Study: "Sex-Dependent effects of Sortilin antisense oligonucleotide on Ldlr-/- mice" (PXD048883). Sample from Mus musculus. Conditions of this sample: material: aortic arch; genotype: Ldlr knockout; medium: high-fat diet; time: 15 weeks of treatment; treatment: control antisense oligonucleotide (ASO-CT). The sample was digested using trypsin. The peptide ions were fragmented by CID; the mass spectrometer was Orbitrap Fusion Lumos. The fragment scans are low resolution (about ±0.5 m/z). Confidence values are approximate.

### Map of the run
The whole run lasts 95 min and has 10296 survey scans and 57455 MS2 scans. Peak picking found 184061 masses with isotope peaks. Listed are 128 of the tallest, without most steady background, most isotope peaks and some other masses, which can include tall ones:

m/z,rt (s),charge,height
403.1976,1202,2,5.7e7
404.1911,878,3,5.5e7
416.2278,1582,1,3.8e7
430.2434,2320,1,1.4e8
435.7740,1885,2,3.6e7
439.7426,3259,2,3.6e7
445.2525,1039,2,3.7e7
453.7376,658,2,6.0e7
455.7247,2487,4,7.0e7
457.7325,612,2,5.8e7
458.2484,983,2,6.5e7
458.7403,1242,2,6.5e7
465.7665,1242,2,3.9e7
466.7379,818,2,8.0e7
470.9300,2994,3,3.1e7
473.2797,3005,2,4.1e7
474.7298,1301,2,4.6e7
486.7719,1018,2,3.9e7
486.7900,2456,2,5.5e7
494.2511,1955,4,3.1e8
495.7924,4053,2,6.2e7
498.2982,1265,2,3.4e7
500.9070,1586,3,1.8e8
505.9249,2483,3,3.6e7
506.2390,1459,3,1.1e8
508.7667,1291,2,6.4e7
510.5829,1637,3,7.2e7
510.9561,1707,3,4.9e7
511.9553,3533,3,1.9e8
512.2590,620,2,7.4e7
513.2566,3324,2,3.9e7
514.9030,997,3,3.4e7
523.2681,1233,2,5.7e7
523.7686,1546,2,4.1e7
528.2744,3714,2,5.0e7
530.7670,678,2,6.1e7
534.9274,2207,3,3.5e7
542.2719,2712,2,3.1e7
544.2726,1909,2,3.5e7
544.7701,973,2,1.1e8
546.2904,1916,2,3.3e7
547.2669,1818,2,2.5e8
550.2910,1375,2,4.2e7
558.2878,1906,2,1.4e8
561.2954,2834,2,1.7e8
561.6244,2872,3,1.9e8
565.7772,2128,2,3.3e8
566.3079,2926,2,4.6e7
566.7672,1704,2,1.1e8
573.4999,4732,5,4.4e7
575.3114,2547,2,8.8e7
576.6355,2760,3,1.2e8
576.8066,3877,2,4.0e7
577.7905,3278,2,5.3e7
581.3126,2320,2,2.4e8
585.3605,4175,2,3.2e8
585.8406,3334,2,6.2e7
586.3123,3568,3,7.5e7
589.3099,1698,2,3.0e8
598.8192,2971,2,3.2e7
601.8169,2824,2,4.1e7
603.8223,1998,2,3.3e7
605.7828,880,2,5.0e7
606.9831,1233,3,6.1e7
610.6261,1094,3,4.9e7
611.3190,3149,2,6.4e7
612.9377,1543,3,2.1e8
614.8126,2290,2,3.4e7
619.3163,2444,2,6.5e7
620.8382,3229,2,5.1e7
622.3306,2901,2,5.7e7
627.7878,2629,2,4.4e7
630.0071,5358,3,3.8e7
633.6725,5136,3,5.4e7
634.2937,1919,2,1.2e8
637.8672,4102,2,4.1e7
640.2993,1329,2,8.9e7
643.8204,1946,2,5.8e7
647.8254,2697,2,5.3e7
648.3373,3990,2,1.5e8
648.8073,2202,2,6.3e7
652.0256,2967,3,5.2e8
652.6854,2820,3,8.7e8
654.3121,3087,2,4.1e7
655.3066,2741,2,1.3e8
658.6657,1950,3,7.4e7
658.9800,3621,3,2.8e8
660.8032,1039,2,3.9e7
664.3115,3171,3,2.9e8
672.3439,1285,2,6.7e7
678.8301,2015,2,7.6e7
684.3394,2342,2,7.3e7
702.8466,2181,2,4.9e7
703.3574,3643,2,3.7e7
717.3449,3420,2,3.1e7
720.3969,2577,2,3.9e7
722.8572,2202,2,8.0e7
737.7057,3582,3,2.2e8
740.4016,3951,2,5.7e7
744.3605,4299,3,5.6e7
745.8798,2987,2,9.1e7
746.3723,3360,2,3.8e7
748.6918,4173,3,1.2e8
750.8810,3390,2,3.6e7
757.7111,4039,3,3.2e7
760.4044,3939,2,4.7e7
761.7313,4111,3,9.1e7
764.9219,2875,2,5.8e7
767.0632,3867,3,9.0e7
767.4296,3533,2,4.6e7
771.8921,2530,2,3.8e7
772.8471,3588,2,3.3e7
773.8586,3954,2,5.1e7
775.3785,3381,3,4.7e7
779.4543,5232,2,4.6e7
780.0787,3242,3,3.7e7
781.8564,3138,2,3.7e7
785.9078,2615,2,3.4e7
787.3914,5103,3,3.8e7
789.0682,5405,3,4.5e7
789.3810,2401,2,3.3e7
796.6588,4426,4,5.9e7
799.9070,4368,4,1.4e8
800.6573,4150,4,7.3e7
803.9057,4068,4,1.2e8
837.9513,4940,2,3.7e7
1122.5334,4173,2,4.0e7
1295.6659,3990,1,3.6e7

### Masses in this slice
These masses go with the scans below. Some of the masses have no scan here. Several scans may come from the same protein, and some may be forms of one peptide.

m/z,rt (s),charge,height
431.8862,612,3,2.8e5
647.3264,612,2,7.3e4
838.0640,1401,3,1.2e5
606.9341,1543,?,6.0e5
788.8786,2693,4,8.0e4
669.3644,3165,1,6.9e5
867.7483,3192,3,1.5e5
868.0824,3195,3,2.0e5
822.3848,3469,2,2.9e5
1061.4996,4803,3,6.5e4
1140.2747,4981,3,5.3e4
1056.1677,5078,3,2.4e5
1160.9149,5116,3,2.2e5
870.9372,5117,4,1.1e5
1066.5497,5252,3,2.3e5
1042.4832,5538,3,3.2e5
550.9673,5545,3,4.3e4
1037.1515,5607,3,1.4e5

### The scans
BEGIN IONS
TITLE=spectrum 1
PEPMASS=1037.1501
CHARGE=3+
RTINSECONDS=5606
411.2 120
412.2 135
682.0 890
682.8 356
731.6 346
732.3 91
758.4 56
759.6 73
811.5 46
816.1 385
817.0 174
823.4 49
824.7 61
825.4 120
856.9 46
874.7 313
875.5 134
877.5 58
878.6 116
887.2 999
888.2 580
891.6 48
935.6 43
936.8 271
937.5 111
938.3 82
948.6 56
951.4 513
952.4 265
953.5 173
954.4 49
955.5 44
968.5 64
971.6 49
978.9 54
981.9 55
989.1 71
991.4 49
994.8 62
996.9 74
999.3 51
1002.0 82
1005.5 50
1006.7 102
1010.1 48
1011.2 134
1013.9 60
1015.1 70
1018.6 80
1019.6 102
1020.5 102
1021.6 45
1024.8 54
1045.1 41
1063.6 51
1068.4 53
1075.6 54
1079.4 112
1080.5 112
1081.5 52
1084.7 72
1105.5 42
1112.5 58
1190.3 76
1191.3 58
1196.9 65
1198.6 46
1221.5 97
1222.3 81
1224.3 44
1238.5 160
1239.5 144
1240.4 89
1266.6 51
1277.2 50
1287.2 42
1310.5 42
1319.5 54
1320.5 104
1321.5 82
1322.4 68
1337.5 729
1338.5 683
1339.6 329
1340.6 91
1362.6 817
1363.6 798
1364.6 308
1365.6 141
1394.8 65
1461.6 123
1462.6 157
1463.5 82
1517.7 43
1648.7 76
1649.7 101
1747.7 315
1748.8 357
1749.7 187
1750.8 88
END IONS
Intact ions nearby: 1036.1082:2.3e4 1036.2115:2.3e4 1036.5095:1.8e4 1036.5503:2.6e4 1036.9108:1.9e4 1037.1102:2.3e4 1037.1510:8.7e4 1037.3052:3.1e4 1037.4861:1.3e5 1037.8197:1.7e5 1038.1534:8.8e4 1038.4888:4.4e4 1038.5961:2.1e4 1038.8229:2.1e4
Peptide call: NWAWAEDM[+15.9949]AFVPTIVPWQPEYQMQR (very likely)
Protein: Amine oxidase [copper-containing] 3 (Aoc3, O70423)
Fragment assignments:
951.4,y7
1079.4,y8
1362.6,y10
682.0,y10++
1461.6,y11
731.6,y11++
887.2,y14++
936.8,y15++
1010.1,y16++
758.4,b6
1020.5,b8
1238.5,b10
1337.5,b11
1648.7,b14
1747.7,b15
874.7,b15++
1080.5,b18++
1221.5,b10-NH3
1319.5,b11-H2O
1320.5,b11-NH3
1517.7,b13-H2O
816.1,b14-H2O++
952.4,y7 isotope
1021.6,b8 isotope
1239.5,b10 isotope
1321.5,b11-NH3 isotope
1338.5,b11 isotope
1363.6,y10 isotope
1748.8,b15 isotope

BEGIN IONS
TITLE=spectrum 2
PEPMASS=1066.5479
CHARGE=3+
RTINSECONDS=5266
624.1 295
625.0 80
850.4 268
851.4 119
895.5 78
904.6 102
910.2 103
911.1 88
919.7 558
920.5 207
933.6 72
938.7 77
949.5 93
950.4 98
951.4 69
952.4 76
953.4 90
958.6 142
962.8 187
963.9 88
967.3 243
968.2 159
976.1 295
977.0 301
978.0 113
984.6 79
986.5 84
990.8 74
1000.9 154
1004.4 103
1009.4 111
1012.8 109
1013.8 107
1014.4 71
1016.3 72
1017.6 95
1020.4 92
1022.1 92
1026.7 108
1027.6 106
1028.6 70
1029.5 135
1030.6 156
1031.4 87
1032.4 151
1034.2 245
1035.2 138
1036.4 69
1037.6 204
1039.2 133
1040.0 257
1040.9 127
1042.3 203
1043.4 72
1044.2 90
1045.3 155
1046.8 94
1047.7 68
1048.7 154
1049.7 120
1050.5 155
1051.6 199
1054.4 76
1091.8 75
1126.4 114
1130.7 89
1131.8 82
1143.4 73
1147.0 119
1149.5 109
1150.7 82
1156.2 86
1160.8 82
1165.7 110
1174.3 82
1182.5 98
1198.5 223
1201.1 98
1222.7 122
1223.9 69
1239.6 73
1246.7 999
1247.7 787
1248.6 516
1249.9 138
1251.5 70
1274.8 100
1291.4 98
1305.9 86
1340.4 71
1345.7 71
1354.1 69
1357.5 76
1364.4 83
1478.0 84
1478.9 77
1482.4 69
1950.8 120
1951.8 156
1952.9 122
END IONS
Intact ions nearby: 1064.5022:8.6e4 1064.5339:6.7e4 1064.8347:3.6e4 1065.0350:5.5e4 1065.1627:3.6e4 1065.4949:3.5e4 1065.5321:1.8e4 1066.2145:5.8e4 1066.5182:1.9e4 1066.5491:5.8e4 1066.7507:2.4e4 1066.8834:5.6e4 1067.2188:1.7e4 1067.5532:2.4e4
Peptide call: LESEETIVLEAHDAQGDIPVTVTVQDFLK picked at isotope +1 (very likely)
Protein: Complement C3 (C3, P01027)
Fragment assignments:
850.4,y7
949.5,y8
1050.5,y9
1149.5,y10
1246.7,y11
624.1,y11++
1198.5,y22++
1478.0,y27++
1014.4,b9
1143.4,b10
919.7,b17++
1950.8,b18
976.1,b18++
1174.3,b22++
1032.4,y9-H2O
851.4,y7 isotope
1150.7,y10 isotope
1247.7,y11 isotope
1951.8,b18 isotope

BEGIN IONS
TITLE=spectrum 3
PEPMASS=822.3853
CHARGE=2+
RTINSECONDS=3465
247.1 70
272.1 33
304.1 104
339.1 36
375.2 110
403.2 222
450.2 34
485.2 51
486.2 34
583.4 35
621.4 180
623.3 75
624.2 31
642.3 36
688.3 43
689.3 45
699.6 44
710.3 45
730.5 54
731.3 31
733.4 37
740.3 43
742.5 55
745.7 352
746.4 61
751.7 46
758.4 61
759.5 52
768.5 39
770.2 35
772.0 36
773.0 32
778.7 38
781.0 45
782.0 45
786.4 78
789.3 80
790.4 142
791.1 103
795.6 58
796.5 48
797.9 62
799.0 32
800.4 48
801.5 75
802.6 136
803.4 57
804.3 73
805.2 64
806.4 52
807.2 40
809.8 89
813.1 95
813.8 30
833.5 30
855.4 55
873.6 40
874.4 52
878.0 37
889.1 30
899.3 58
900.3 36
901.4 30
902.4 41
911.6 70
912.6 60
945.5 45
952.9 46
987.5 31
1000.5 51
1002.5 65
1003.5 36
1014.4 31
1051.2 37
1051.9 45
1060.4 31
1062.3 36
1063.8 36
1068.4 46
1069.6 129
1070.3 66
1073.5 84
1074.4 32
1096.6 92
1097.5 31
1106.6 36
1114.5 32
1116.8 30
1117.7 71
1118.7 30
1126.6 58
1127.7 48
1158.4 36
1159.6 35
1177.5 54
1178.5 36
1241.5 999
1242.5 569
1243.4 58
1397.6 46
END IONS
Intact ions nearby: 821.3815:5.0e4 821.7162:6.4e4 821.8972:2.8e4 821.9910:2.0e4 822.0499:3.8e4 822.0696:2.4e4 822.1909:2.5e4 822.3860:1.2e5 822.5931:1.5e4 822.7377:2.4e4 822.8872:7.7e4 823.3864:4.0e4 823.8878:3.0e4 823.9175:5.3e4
Peptide call: unassigned

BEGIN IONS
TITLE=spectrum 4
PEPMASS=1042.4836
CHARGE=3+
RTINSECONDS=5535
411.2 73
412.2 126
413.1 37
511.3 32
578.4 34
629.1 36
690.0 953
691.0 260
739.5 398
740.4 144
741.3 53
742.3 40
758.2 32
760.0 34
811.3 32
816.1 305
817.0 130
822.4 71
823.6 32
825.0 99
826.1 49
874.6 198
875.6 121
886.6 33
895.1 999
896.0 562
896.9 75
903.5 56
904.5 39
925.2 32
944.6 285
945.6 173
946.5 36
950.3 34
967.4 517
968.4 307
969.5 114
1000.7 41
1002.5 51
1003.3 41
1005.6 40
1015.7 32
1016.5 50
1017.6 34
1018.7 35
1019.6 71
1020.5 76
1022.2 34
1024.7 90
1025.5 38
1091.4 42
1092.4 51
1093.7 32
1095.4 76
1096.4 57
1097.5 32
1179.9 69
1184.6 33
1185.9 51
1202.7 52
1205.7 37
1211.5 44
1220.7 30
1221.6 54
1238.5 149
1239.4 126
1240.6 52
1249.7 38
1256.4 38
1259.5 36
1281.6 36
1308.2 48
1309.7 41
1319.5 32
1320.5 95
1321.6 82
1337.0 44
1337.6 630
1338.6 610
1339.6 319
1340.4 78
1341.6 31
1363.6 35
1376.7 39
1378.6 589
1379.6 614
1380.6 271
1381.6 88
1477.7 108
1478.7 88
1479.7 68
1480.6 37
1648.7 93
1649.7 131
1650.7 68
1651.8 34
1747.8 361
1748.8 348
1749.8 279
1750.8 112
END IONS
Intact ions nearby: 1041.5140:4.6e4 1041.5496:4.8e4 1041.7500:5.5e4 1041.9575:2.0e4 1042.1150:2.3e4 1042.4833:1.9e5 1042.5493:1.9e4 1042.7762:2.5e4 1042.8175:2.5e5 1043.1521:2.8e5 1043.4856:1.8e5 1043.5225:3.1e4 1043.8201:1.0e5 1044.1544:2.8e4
Relative to scan 1, the neutral mass is about 16.00 Da heavier. Shared peaks include that scan's b8, b10, b11, b14, b15 and b15++. Shifted by that mass, divided by the ion's charge: that scan's y7 to 967.4, y8 to 1095.4, y10 to 1378.6, y10++ to 690.0, y11 to 1477.7.
Peptide call: NWAWAEDM[+15.9949]AFVPTIVPWQPEYQM[+15.9949]QR (near certain)
Protein: Amine oxidase [copper-containing] 3 (Aoc3, O70423)
Fragment assignments:
578.4,y4
967.4,y7
1095.4,y8
1281.6,y9
1378.6,y10
690.0,y10++
1477.7,y11
739.5,y11++
895.1,y14++
944.6,y15++
1020.5,b8
1091.4,b9
1238.5,b10
1337.6,b11
1648.7,b14
825.0,b14++
1747.8,b15
874.6,b15++
1319.5,b11-H2O
1320.5,b11-NH3
816.1,b14-H2O++
968.4,y7 isotope
1096.4,y8 isotope
1239.4,b10 isotope
1321.6,b11-NH3 isotope
1338.6,b11 isotope
1379.6,y10 isotope
1478.7,y11 isotope
1748.8,b15 isotope

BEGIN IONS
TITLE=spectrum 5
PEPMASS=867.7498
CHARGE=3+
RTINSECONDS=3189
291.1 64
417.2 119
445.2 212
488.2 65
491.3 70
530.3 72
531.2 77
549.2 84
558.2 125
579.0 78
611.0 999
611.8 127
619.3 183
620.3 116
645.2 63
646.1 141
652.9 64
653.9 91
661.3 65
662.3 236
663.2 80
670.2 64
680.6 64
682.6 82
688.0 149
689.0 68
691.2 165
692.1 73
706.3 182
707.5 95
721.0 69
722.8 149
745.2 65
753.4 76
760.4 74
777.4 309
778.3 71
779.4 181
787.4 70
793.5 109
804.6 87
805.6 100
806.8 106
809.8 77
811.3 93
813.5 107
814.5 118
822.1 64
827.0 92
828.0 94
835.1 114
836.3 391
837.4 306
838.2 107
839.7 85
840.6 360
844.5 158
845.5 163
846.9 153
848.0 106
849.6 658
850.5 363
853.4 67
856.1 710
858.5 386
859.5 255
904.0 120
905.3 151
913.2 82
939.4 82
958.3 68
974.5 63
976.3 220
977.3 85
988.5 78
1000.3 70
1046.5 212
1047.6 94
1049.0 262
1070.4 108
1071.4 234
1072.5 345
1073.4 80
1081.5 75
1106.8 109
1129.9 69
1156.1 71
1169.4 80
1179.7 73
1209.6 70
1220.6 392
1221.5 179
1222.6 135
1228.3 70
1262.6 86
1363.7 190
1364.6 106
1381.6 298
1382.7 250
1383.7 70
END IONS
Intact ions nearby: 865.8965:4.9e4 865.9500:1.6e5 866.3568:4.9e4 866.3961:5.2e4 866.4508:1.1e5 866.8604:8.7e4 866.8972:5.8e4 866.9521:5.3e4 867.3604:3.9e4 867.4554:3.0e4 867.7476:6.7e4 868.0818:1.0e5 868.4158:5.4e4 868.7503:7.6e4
Peptide call: ENFDPLQHVEATPM[+15.9949]AQASGASISGK (near certain)
Protein: Inositol 1,4,5-triphosphate receptor associated 1 (Irag1, Q9WUX5)
Fragment assignments:
291.1,y3
619.3,y7
706.3,y8
777.4,y9
905.3,y10
976.3,y11
1220.6,y13
611.0,y13++
1179.7,y23++
844.5,b7
1209.6,b10
1381.6,b12
691.2,b12++
813.5,b14++
913.2,b16++
1156.1,b22++
760.4,y9-NH3
488.2,b4-H2O
1262.6,b11-H2O
904.0,b16-H2O++
939.4,b17-H2O++
707.5,y8 isotope
778.3,y9 isotope
977.3,y11 isotope
1221.5,y13 isotope
1382.7,b12 isotope

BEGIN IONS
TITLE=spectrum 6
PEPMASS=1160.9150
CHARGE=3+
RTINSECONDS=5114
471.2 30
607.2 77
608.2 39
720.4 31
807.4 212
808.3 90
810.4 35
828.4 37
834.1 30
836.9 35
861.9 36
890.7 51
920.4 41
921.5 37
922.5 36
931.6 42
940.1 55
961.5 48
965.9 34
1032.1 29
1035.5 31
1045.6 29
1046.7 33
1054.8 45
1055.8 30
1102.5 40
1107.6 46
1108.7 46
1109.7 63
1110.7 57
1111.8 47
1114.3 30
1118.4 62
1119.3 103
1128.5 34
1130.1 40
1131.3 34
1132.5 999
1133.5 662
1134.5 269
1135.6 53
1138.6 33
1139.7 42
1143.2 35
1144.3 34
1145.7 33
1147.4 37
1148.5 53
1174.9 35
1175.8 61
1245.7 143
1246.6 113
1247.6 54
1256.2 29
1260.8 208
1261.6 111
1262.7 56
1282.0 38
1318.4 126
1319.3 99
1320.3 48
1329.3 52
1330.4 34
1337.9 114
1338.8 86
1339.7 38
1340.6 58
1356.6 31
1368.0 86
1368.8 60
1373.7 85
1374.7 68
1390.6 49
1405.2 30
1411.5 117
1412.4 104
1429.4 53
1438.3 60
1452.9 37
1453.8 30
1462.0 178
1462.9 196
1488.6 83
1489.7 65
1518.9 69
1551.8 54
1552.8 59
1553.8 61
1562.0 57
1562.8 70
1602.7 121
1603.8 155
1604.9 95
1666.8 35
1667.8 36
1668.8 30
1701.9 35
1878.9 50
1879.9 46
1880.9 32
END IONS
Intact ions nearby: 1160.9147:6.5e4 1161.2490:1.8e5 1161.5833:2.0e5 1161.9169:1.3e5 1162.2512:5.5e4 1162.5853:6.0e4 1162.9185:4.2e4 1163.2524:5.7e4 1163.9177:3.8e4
Peptide call: VSTASLTSVDPSGHVIDLVNDQLPDISISEEDK (near certain)
Protein: Inositol 1,4,5-triphosphate receptor associated 1 (Irag1, Q9WUX5)
Fragment assignments:
607.2,y5
720.4,y6
807.4,y7
920.4,y8
1035.5,y9
1132.5,y10
1245.7,y11
1373.7,y12
1488.6,y13
1602.7,y14
1701.9,y15
1260.8,y23++
1318.4,y24++
1368.0,y25++
1411.5,y26++
1462.0,y27++
961.5,b10
1551.8,b16
1666.8,b17
1878.9,b19
940.1,b19++
1337.9,b26++
1356.6,y12-NH3
608.2,y5 isotope
808.3,y7 isotope
1133.5,y10 isotope
1246.6,y11 isotope
1374.7,y12 isotope
1489.7,y13 isotope
1879.9,b19 isotope

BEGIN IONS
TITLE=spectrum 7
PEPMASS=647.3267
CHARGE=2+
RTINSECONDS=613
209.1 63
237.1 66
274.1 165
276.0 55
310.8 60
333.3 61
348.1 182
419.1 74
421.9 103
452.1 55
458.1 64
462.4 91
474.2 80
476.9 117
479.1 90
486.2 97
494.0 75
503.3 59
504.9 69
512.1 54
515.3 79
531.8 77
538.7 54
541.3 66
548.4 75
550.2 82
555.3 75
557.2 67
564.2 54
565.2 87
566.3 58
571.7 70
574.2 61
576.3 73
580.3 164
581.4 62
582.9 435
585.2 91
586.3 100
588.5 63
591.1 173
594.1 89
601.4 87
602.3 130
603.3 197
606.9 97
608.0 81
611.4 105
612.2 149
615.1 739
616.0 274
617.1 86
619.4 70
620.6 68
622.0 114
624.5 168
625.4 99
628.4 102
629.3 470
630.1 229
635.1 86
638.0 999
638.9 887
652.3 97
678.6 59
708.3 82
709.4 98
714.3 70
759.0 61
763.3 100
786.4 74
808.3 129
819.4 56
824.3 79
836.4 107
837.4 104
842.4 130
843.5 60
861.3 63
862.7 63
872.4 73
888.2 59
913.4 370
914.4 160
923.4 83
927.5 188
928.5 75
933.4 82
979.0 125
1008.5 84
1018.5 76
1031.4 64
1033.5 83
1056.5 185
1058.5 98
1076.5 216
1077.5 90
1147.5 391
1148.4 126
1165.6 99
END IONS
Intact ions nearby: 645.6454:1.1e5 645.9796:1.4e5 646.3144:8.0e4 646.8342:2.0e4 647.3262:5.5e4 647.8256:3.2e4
Peptide call: ERAEVEQAYAK (near certain)
Protein: Cdc42-interacting protein 4 (Trip10, Q8CJ53)
Fragment assignments:
452.1,y4
580.3,y5
709.4,y6
808.3,y7
1008.5,y9
504.9,y9++
582.9,y10++
486.2,b4
585.2,b5
714.3,b6
842.4,b7
421.9,b7++
913.4,b8
1076.5,b9
1147.5,b10
1058.5,b9-H2O
638.0,prec-H2O++
581.4,y5 isotope
843.5,b7 isotope
914.4,b8 isotope
1077.5,b9 isotope
1148.4,b10 isotope

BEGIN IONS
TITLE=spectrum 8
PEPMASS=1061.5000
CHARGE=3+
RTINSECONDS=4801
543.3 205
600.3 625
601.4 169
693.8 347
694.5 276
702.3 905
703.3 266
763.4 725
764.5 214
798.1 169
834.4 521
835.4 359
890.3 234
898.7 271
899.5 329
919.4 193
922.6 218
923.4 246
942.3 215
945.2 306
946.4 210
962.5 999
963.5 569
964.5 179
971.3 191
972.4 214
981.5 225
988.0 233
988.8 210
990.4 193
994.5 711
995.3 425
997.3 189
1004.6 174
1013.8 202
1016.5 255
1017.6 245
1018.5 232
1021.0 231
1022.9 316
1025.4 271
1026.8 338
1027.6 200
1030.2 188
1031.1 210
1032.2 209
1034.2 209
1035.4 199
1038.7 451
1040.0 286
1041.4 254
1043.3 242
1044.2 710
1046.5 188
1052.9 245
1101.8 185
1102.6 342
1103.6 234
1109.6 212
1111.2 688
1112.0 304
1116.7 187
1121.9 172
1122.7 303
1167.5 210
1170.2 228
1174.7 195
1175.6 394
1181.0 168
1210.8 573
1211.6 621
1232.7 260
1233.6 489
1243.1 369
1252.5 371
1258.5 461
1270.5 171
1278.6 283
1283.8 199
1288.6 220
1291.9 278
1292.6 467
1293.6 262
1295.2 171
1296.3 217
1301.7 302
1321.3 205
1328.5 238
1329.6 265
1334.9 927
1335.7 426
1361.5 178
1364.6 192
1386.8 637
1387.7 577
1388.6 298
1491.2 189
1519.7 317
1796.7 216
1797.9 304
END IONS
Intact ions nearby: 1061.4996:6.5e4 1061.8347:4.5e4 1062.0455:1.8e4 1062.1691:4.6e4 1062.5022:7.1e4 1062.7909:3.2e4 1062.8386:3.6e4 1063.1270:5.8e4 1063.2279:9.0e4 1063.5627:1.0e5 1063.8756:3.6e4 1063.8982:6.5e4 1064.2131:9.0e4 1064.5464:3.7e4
Peptide call: DSPYM[+15.9949]AFIHPATGDYNPDLVQAYGPGLEK (very likely)
Protein: Filamin-B (Flnb, Q80X90)
Fragment assignments:
543.3,y5
600.3,y6
763.4,y7
834.4,y8
962.5,y9
1174.7,y11
1386.8,y13
1004.6,y19++
1121.9,y21++
994.5,y27+++
1519.7,b14
1796.7,b16
1111.2,b20++
1210.8,b22++
923.4,b8-H2O
1329.6,b12-H2O
601.4,y6 isotope
764.5,y7 isotope
835.4,y8 isotope
963.5,y9 isotope
1387.7,y13 isotope

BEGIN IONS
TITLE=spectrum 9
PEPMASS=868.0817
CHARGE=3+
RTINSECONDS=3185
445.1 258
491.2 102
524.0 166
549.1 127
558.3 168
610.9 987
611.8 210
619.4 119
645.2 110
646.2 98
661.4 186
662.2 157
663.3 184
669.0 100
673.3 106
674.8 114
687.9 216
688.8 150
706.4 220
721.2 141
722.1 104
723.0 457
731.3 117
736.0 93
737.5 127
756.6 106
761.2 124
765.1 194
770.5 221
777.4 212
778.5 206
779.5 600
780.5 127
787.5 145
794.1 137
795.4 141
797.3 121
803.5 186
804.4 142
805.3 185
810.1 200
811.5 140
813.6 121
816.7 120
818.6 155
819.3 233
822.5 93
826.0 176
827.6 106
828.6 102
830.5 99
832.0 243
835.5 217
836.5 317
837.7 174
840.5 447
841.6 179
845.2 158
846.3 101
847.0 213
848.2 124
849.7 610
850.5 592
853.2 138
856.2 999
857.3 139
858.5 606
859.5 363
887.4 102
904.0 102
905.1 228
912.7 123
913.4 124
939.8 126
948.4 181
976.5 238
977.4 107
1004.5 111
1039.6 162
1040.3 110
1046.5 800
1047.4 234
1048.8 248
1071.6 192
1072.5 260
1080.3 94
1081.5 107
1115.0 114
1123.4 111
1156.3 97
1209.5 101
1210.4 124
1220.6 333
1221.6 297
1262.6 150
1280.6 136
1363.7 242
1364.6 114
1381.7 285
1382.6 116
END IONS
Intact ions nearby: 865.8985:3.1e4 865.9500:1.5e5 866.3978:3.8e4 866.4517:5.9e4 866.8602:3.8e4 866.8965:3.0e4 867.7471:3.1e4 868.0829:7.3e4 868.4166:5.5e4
Peptide call: ENFDPLQHVEATPM[+15.9949]AQASGASISGK picked at isotope +1 (very likely)
Protein: Inositol 1,4,5-triphosphate receptor associated 1 (Irag1, Q9WUX5)
Fragment assignments:
619.4,y7
706.4,y8
777.4,y9
976.5,y11
1220.6,y13
610.9,y13++
661.4,y14++
1048.8,y21++
1209.5,b10
1280.6,b11
1381.7,b12
813.6,b14++
948.4,b17++
1156.3,b22++
887.4,y10-H2O
1262.6,b11-H2O
491.2,y5 or b8++
977.4,y11 isotope
1221.6,y13 isotope
1382.6,b12 isotope

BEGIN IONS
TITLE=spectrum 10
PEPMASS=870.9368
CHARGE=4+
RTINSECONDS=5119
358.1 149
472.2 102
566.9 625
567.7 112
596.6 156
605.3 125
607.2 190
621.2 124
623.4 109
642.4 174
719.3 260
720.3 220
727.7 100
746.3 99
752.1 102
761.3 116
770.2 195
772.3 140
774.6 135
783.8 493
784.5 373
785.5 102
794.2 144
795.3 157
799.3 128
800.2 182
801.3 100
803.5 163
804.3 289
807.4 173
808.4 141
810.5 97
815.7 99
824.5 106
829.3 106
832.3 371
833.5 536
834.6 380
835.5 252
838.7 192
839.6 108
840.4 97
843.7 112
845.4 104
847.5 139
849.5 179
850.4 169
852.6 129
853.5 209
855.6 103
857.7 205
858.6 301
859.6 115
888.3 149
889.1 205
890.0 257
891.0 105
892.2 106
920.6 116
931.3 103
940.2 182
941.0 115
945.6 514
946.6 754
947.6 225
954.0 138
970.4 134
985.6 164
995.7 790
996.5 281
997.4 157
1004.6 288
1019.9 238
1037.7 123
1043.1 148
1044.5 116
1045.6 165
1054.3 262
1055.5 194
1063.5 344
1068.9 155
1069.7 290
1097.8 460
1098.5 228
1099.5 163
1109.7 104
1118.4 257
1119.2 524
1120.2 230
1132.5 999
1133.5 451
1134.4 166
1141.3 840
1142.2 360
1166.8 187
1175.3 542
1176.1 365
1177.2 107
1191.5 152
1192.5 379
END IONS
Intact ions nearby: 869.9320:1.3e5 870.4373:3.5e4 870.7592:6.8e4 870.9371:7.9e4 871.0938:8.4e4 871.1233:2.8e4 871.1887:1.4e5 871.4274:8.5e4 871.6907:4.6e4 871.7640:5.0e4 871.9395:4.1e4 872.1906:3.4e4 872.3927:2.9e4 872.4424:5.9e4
The same neutral mass as scan 6, in a different charge state and at about the same time. The peaks in common include scan 6's b19++, y5, y7, y8 and y10.
Peptide call: VSTASLTSVDPSGHVIDLVNDQLPDISISEEDK (very likely)
Protein: Inositol 1,4,5-triphosphate receptor associated 1 (Irag1, Q9WUX5)
Fragment assignments:
607.2,y5
807.4,y7
920.6,y8
1132.5,y10
566.9,y10++
940.2,b19++
1175.3,b23++
642.4,b7-H2O
1133.5,y10 isotope

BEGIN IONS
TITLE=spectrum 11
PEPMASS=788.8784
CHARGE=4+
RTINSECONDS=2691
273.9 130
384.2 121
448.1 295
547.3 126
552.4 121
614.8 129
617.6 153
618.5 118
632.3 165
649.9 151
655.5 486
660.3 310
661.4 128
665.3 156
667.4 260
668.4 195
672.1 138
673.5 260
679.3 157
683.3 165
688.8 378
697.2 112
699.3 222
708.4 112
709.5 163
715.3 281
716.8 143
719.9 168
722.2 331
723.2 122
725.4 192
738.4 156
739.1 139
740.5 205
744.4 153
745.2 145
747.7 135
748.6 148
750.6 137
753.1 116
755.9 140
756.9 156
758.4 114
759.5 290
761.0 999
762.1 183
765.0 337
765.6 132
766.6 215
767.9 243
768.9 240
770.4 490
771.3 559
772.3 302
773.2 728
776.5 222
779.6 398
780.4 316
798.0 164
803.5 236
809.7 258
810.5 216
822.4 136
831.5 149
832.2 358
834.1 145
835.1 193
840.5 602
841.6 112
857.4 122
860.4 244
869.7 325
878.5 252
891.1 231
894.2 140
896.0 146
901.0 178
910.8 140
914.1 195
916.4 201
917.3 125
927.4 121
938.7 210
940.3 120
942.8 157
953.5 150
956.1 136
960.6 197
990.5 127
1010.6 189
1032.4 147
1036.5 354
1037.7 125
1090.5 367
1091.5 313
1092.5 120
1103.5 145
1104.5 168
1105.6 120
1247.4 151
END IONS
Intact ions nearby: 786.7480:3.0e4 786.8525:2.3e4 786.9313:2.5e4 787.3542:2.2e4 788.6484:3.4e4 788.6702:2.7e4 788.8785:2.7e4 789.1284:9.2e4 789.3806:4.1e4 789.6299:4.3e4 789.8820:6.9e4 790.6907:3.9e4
Peptide call: IPEINSSDM[+15.9949]SAHVTSPSGHVTEAEIVPM[+15.9949]GK (near certain)
Protein: Filamin-B (Flnb, Q80X90)
Fragment assignments:
448.1,y4
547.3,y5
660.3,y6
860.4,y8
1090.5,y10
878.5,y17++
699.3,b13++
914.1,b18++
655.5,b19+++
722.2,b21+++
765.0,b22+++
1032.4,y20++ or b20++
661.4,y6 isotope
1091.5,y10 isotope

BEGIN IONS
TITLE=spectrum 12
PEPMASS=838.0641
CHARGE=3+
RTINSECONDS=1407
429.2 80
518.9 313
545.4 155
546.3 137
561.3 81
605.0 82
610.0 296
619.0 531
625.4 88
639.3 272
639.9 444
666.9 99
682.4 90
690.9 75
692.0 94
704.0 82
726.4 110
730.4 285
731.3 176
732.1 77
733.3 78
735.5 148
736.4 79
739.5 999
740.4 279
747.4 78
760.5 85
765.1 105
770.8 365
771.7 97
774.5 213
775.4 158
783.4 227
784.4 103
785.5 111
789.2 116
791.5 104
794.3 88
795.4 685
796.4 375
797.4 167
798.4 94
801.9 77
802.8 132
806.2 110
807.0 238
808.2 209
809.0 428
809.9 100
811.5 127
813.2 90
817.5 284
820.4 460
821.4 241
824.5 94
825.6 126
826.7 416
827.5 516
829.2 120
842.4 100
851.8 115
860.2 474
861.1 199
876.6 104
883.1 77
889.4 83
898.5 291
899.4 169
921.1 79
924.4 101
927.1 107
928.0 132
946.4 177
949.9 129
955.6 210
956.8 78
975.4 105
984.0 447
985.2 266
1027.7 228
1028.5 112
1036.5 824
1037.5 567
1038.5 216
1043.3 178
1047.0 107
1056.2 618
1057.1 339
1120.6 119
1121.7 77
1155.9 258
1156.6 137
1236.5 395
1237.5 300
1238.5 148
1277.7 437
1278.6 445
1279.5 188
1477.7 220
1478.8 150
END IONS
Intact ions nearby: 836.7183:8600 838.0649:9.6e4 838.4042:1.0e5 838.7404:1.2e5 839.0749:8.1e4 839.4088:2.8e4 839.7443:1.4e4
Peptide call: TTAQGSGGTVSPHSLGQGSAGEPM[+15.9949]GPK (near certain)
Protein: Inositol 1,4,5-triphosphate receptor associated 1 (Irag1, Q9WUX5)
Fragment assignments:
545.4,y5
889.4,y9
946.4,y10
783.4,y16++
826.7,y17++
876.6,y18++
927.1,y19++
955.6,y20++
984.0,y21++
1027.7,y22++
1056.2,y23++
747.4,y24+++
1155.9,y25++
770.8,y25+++
860.2,b10
842.4,b10-H2O
733.3,a9
861.1,b10 isotope

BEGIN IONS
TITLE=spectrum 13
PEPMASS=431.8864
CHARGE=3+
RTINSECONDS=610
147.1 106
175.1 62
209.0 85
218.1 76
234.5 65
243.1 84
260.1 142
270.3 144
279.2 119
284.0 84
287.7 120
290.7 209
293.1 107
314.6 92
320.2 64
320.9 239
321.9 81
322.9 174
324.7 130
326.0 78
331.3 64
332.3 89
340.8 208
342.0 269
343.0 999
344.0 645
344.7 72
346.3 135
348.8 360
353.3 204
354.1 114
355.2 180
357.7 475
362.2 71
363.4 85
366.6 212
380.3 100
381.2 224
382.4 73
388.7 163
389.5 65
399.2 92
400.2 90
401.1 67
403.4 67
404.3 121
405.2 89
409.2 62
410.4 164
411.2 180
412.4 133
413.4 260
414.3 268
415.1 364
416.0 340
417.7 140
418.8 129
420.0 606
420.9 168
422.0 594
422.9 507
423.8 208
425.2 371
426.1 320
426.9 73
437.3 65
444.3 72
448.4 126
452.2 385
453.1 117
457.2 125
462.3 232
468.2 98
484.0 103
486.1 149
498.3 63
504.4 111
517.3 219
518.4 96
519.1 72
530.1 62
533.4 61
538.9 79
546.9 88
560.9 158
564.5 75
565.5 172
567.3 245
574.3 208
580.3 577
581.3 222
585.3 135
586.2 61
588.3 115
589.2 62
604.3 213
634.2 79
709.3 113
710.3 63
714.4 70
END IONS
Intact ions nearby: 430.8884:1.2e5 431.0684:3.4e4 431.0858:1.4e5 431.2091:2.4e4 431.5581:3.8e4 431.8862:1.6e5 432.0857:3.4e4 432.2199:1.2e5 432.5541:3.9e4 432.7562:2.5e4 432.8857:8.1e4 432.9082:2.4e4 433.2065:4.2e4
Same neutral mass as scan 7, in a different charge state and at about the same time. The peaks in common include scan 7's b4, b5, b6, b7++, y4, y5 and y6.
Peptide call: ERAEVEQAYAK (near certain)
Protein: Cdc42-interacting protein 4 (Trip10, Q8CJ53)
Fragment assignments:
147.1,y1
218.1,y2
381.2,y3
452.2,y4
580.3,y5
290.7,y5++
709.3,y6
355.2,y6++
486.1,b4
585.3,b5
293.1,b5++
714.4,b6
357.7,b6++
422.0,b7++
457.2,b8++
538.9,b9++
468.2,b4-H2O
348.8,b6-H2O++
382.4,y3 isotope
453.1,y4 isotope
581.3,y5 isotope
586.2,b5 isotope
710.3,y6 isotope

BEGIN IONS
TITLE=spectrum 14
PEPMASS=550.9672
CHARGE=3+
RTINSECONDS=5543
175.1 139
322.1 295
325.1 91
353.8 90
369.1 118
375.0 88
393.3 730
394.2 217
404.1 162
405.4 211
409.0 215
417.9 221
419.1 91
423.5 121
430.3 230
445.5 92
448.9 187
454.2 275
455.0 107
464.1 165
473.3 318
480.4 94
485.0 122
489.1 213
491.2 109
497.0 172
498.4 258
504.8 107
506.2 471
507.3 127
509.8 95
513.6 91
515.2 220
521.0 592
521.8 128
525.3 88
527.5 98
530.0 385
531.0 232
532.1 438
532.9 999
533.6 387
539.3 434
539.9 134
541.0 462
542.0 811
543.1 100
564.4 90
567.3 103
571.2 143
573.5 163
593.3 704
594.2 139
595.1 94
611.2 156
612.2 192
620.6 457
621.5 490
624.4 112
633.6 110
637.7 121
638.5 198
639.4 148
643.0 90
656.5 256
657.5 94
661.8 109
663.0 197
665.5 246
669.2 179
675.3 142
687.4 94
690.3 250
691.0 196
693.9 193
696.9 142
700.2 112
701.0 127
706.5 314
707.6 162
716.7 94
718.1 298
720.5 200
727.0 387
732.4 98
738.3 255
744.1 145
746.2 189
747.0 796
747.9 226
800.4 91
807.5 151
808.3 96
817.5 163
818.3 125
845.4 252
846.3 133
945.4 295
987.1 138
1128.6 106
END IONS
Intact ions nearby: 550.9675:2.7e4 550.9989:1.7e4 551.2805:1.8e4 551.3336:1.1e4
Peptide call: EVENVFVQLSLAFR (near certain)
Protein: Inositol 1,4,5-triphosphate receptor associated 1 (Irag1, Q9WUX5)
Fragment assignments:
175.1,y1
322.1,y2
393.3,y3
506.2,y4
593.3,y5
706.5,y6
417.9,y7++
541.0,y9++
571.2,b5
945.4,b8
473.3,b8++
530.0,b9++
573.5,b10++
665.5,b12++
454.2,b4-H2O
521.0,b9-H2O++
690.3,a6
394.2,y3 isotope
455.0,b4-H2O isotope
507.3,y4 isotope
594.2,y5 isotope
707.6,y6 isotope

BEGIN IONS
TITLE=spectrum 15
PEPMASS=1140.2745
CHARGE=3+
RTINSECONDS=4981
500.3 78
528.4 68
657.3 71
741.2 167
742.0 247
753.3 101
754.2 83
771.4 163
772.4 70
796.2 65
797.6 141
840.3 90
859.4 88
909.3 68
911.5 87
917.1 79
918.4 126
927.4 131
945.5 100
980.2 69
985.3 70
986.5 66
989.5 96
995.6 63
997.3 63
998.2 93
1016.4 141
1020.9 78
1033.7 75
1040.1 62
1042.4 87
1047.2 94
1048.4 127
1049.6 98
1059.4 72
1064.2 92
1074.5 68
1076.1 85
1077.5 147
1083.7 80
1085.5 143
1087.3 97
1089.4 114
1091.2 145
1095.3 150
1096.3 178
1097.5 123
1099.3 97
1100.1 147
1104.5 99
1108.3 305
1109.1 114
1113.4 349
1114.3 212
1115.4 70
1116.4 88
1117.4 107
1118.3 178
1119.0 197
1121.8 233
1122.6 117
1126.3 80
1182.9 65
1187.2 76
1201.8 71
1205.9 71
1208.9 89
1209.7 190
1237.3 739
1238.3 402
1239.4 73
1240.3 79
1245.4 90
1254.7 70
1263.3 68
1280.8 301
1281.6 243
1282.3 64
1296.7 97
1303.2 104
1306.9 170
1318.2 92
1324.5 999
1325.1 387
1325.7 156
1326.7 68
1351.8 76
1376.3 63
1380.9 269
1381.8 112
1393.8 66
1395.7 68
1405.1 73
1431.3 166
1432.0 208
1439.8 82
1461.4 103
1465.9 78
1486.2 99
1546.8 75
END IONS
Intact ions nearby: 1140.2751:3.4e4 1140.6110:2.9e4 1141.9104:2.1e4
Peptide call: DLAEQTISSGEPPVATGAVLPASRPNFVIPEVR picked at isotope +1 (very likely)
Protein: Regulator of G-protein signaling 3 (Rgs3, Q9DC04)
Fragment assignments:
500.3,y4
859.4,y7
911.5,y17++
1047.2,y20++
1208.9,y23++
1237.3,y24++
1280.8,y25++
1324.5,y26++
1380.9,y27++
1431.3,y28++
1064.2,y31+++
771.4,b7
945.5,b9
1325.7,b13
1209.7,y10-NH3
753.3,b7-H2O
927.4,b9-H2O
1113.4,b11-H2O
772.4,b7 isotope
1114.3,b11-H2O isotope
1326.7,b13 isotope

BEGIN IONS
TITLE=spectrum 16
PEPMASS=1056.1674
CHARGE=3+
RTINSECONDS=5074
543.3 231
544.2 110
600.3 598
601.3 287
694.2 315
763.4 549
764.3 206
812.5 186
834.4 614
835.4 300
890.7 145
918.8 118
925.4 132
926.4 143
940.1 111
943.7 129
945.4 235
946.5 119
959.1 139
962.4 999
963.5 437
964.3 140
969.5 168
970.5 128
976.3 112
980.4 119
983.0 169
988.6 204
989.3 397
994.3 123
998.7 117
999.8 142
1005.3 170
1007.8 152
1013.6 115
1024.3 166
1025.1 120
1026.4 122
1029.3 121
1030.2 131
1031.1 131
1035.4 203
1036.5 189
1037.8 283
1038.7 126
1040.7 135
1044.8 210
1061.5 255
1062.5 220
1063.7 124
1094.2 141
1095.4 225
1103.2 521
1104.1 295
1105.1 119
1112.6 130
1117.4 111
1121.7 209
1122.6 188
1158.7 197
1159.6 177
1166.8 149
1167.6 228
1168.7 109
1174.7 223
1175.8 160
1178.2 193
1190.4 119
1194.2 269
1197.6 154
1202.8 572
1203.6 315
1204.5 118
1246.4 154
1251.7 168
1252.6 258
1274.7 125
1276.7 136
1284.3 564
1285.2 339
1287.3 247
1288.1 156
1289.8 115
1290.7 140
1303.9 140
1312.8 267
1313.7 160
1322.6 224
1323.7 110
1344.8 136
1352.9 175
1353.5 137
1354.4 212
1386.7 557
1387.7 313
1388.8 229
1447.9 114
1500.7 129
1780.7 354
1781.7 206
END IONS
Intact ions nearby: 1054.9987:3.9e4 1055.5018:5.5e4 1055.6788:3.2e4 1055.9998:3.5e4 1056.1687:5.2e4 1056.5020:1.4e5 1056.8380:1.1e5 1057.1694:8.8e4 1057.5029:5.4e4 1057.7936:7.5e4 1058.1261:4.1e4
Compared with scan 8, this peptide measures about 16.00 Da lighter. The peaks in common include scan 8's y5, y6, y7, y8, y9, y11, y13 and y21++. Moved by the same mass, divided by the ion's charge: that scan's b16 to 1780.7, b20++ to 1103.2, b22++ to 1202.8.
Peptide call: DSPYMAFIHPATGDYNPDLVQAYGPGLEK (near certain)
Protein: Filamin-B (Flnb, Q80X90)
Fragment assignments:
543.3,y5
600.3,y6
763.4,y7
834.4,y8
962.4,y9
1061.5,y10
1174.7,y11
1289.8,y12
1386.7,y13
1500.7,y14
1121.7,y21++
1178.2,y22++
1251.7,y23++
1287.3,y24++
1352.9,y25++
925.4,b8
1780.7,b16
1103.2,b20++
1202.8,b22++
1284.3,b23++
1312.8,b24++
945.4,y9-NH3
544.2,y5 isotope
601.3,y6 isotope
764.3,y7 isotope
835.4,y8 isotope
946.5,y9-NH3 isotope
963.5,y9 isotope
1175.8,y11 isotope
1387.7,y13 isotope
1781.7,b16 isotope

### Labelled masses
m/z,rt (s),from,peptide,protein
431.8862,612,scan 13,ERAEVEQAYAK,Trip10
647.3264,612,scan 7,ERAEVEQAYAK,Trip10
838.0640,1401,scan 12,TTAQGSGGTVSPHSLGQGSAGEPM[+15.9949]GPK,Irag1
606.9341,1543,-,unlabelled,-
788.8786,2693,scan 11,IPEINSSDM[+15.9949]SAHVTSPSGHVTEAEIVPM[+15.9949]GK,Flnb
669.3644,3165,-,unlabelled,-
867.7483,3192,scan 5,ENFDPLQHVEATPM[+15.9949]AQASGASISGK,Irag1
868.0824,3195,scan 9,ENFDPLQHVEATPM[+15.9949]AQASGASISGK picked at isotope +1,Irag1
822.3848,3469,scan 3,unlabelled,-
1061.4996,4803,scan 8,DSPYM[+15.9949]AFIHPATGDYNPDLVQAYGPGLEK,Flnb
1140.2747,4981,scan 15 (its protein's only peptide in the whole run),DLAEQTISSGEPPVATGAVLPASRPNFVIPEVR picked at isotope +1,Rgs3 (rests on one peptide)
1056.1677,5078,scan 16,DSPYMAFIHPATGDYNPDLVQAYGPGLEK,Flnb
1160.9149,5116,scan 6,VSTASLTSVDPSGHVIDLVNDQLPDISISEEDK,Irag1
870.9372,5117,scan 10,VSTASLTSVDPSGHVIDLVNDQLPDISISEEDK,Irag1
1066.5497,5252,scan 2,LESEETIVLEAHDAQGDIPVTVTVQDFLK picked at isotope +1,C3
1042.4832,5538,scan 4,NWAWAEDM[+15.9949]AFVPTIVPWQPEYQM[+15.9949]QR,Aoc3
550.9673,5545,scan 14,EVENVFVQLSLAFR,Irag1
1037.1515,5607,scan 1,NWAWAEDM[+15.9949]AFVPTIVPWQPEYQMQR,Aoc3

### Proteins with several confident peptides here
- Scans 5, 6, 9, 10, 12 and 14: 4 peptides of Inositol 1,4,5-triphosphate receptor associated 1 (Irag1, Q9WUX5). These scans cover residues 112-144, 279-303, 335-361 and 518-531 of its 899 residues.
- Scans 8, 11 and 16: 2 peptides of Filamin-B (Flnb, Q80X90). These scans cover residues 629-657 and 2121-2150 of its 2602 residues.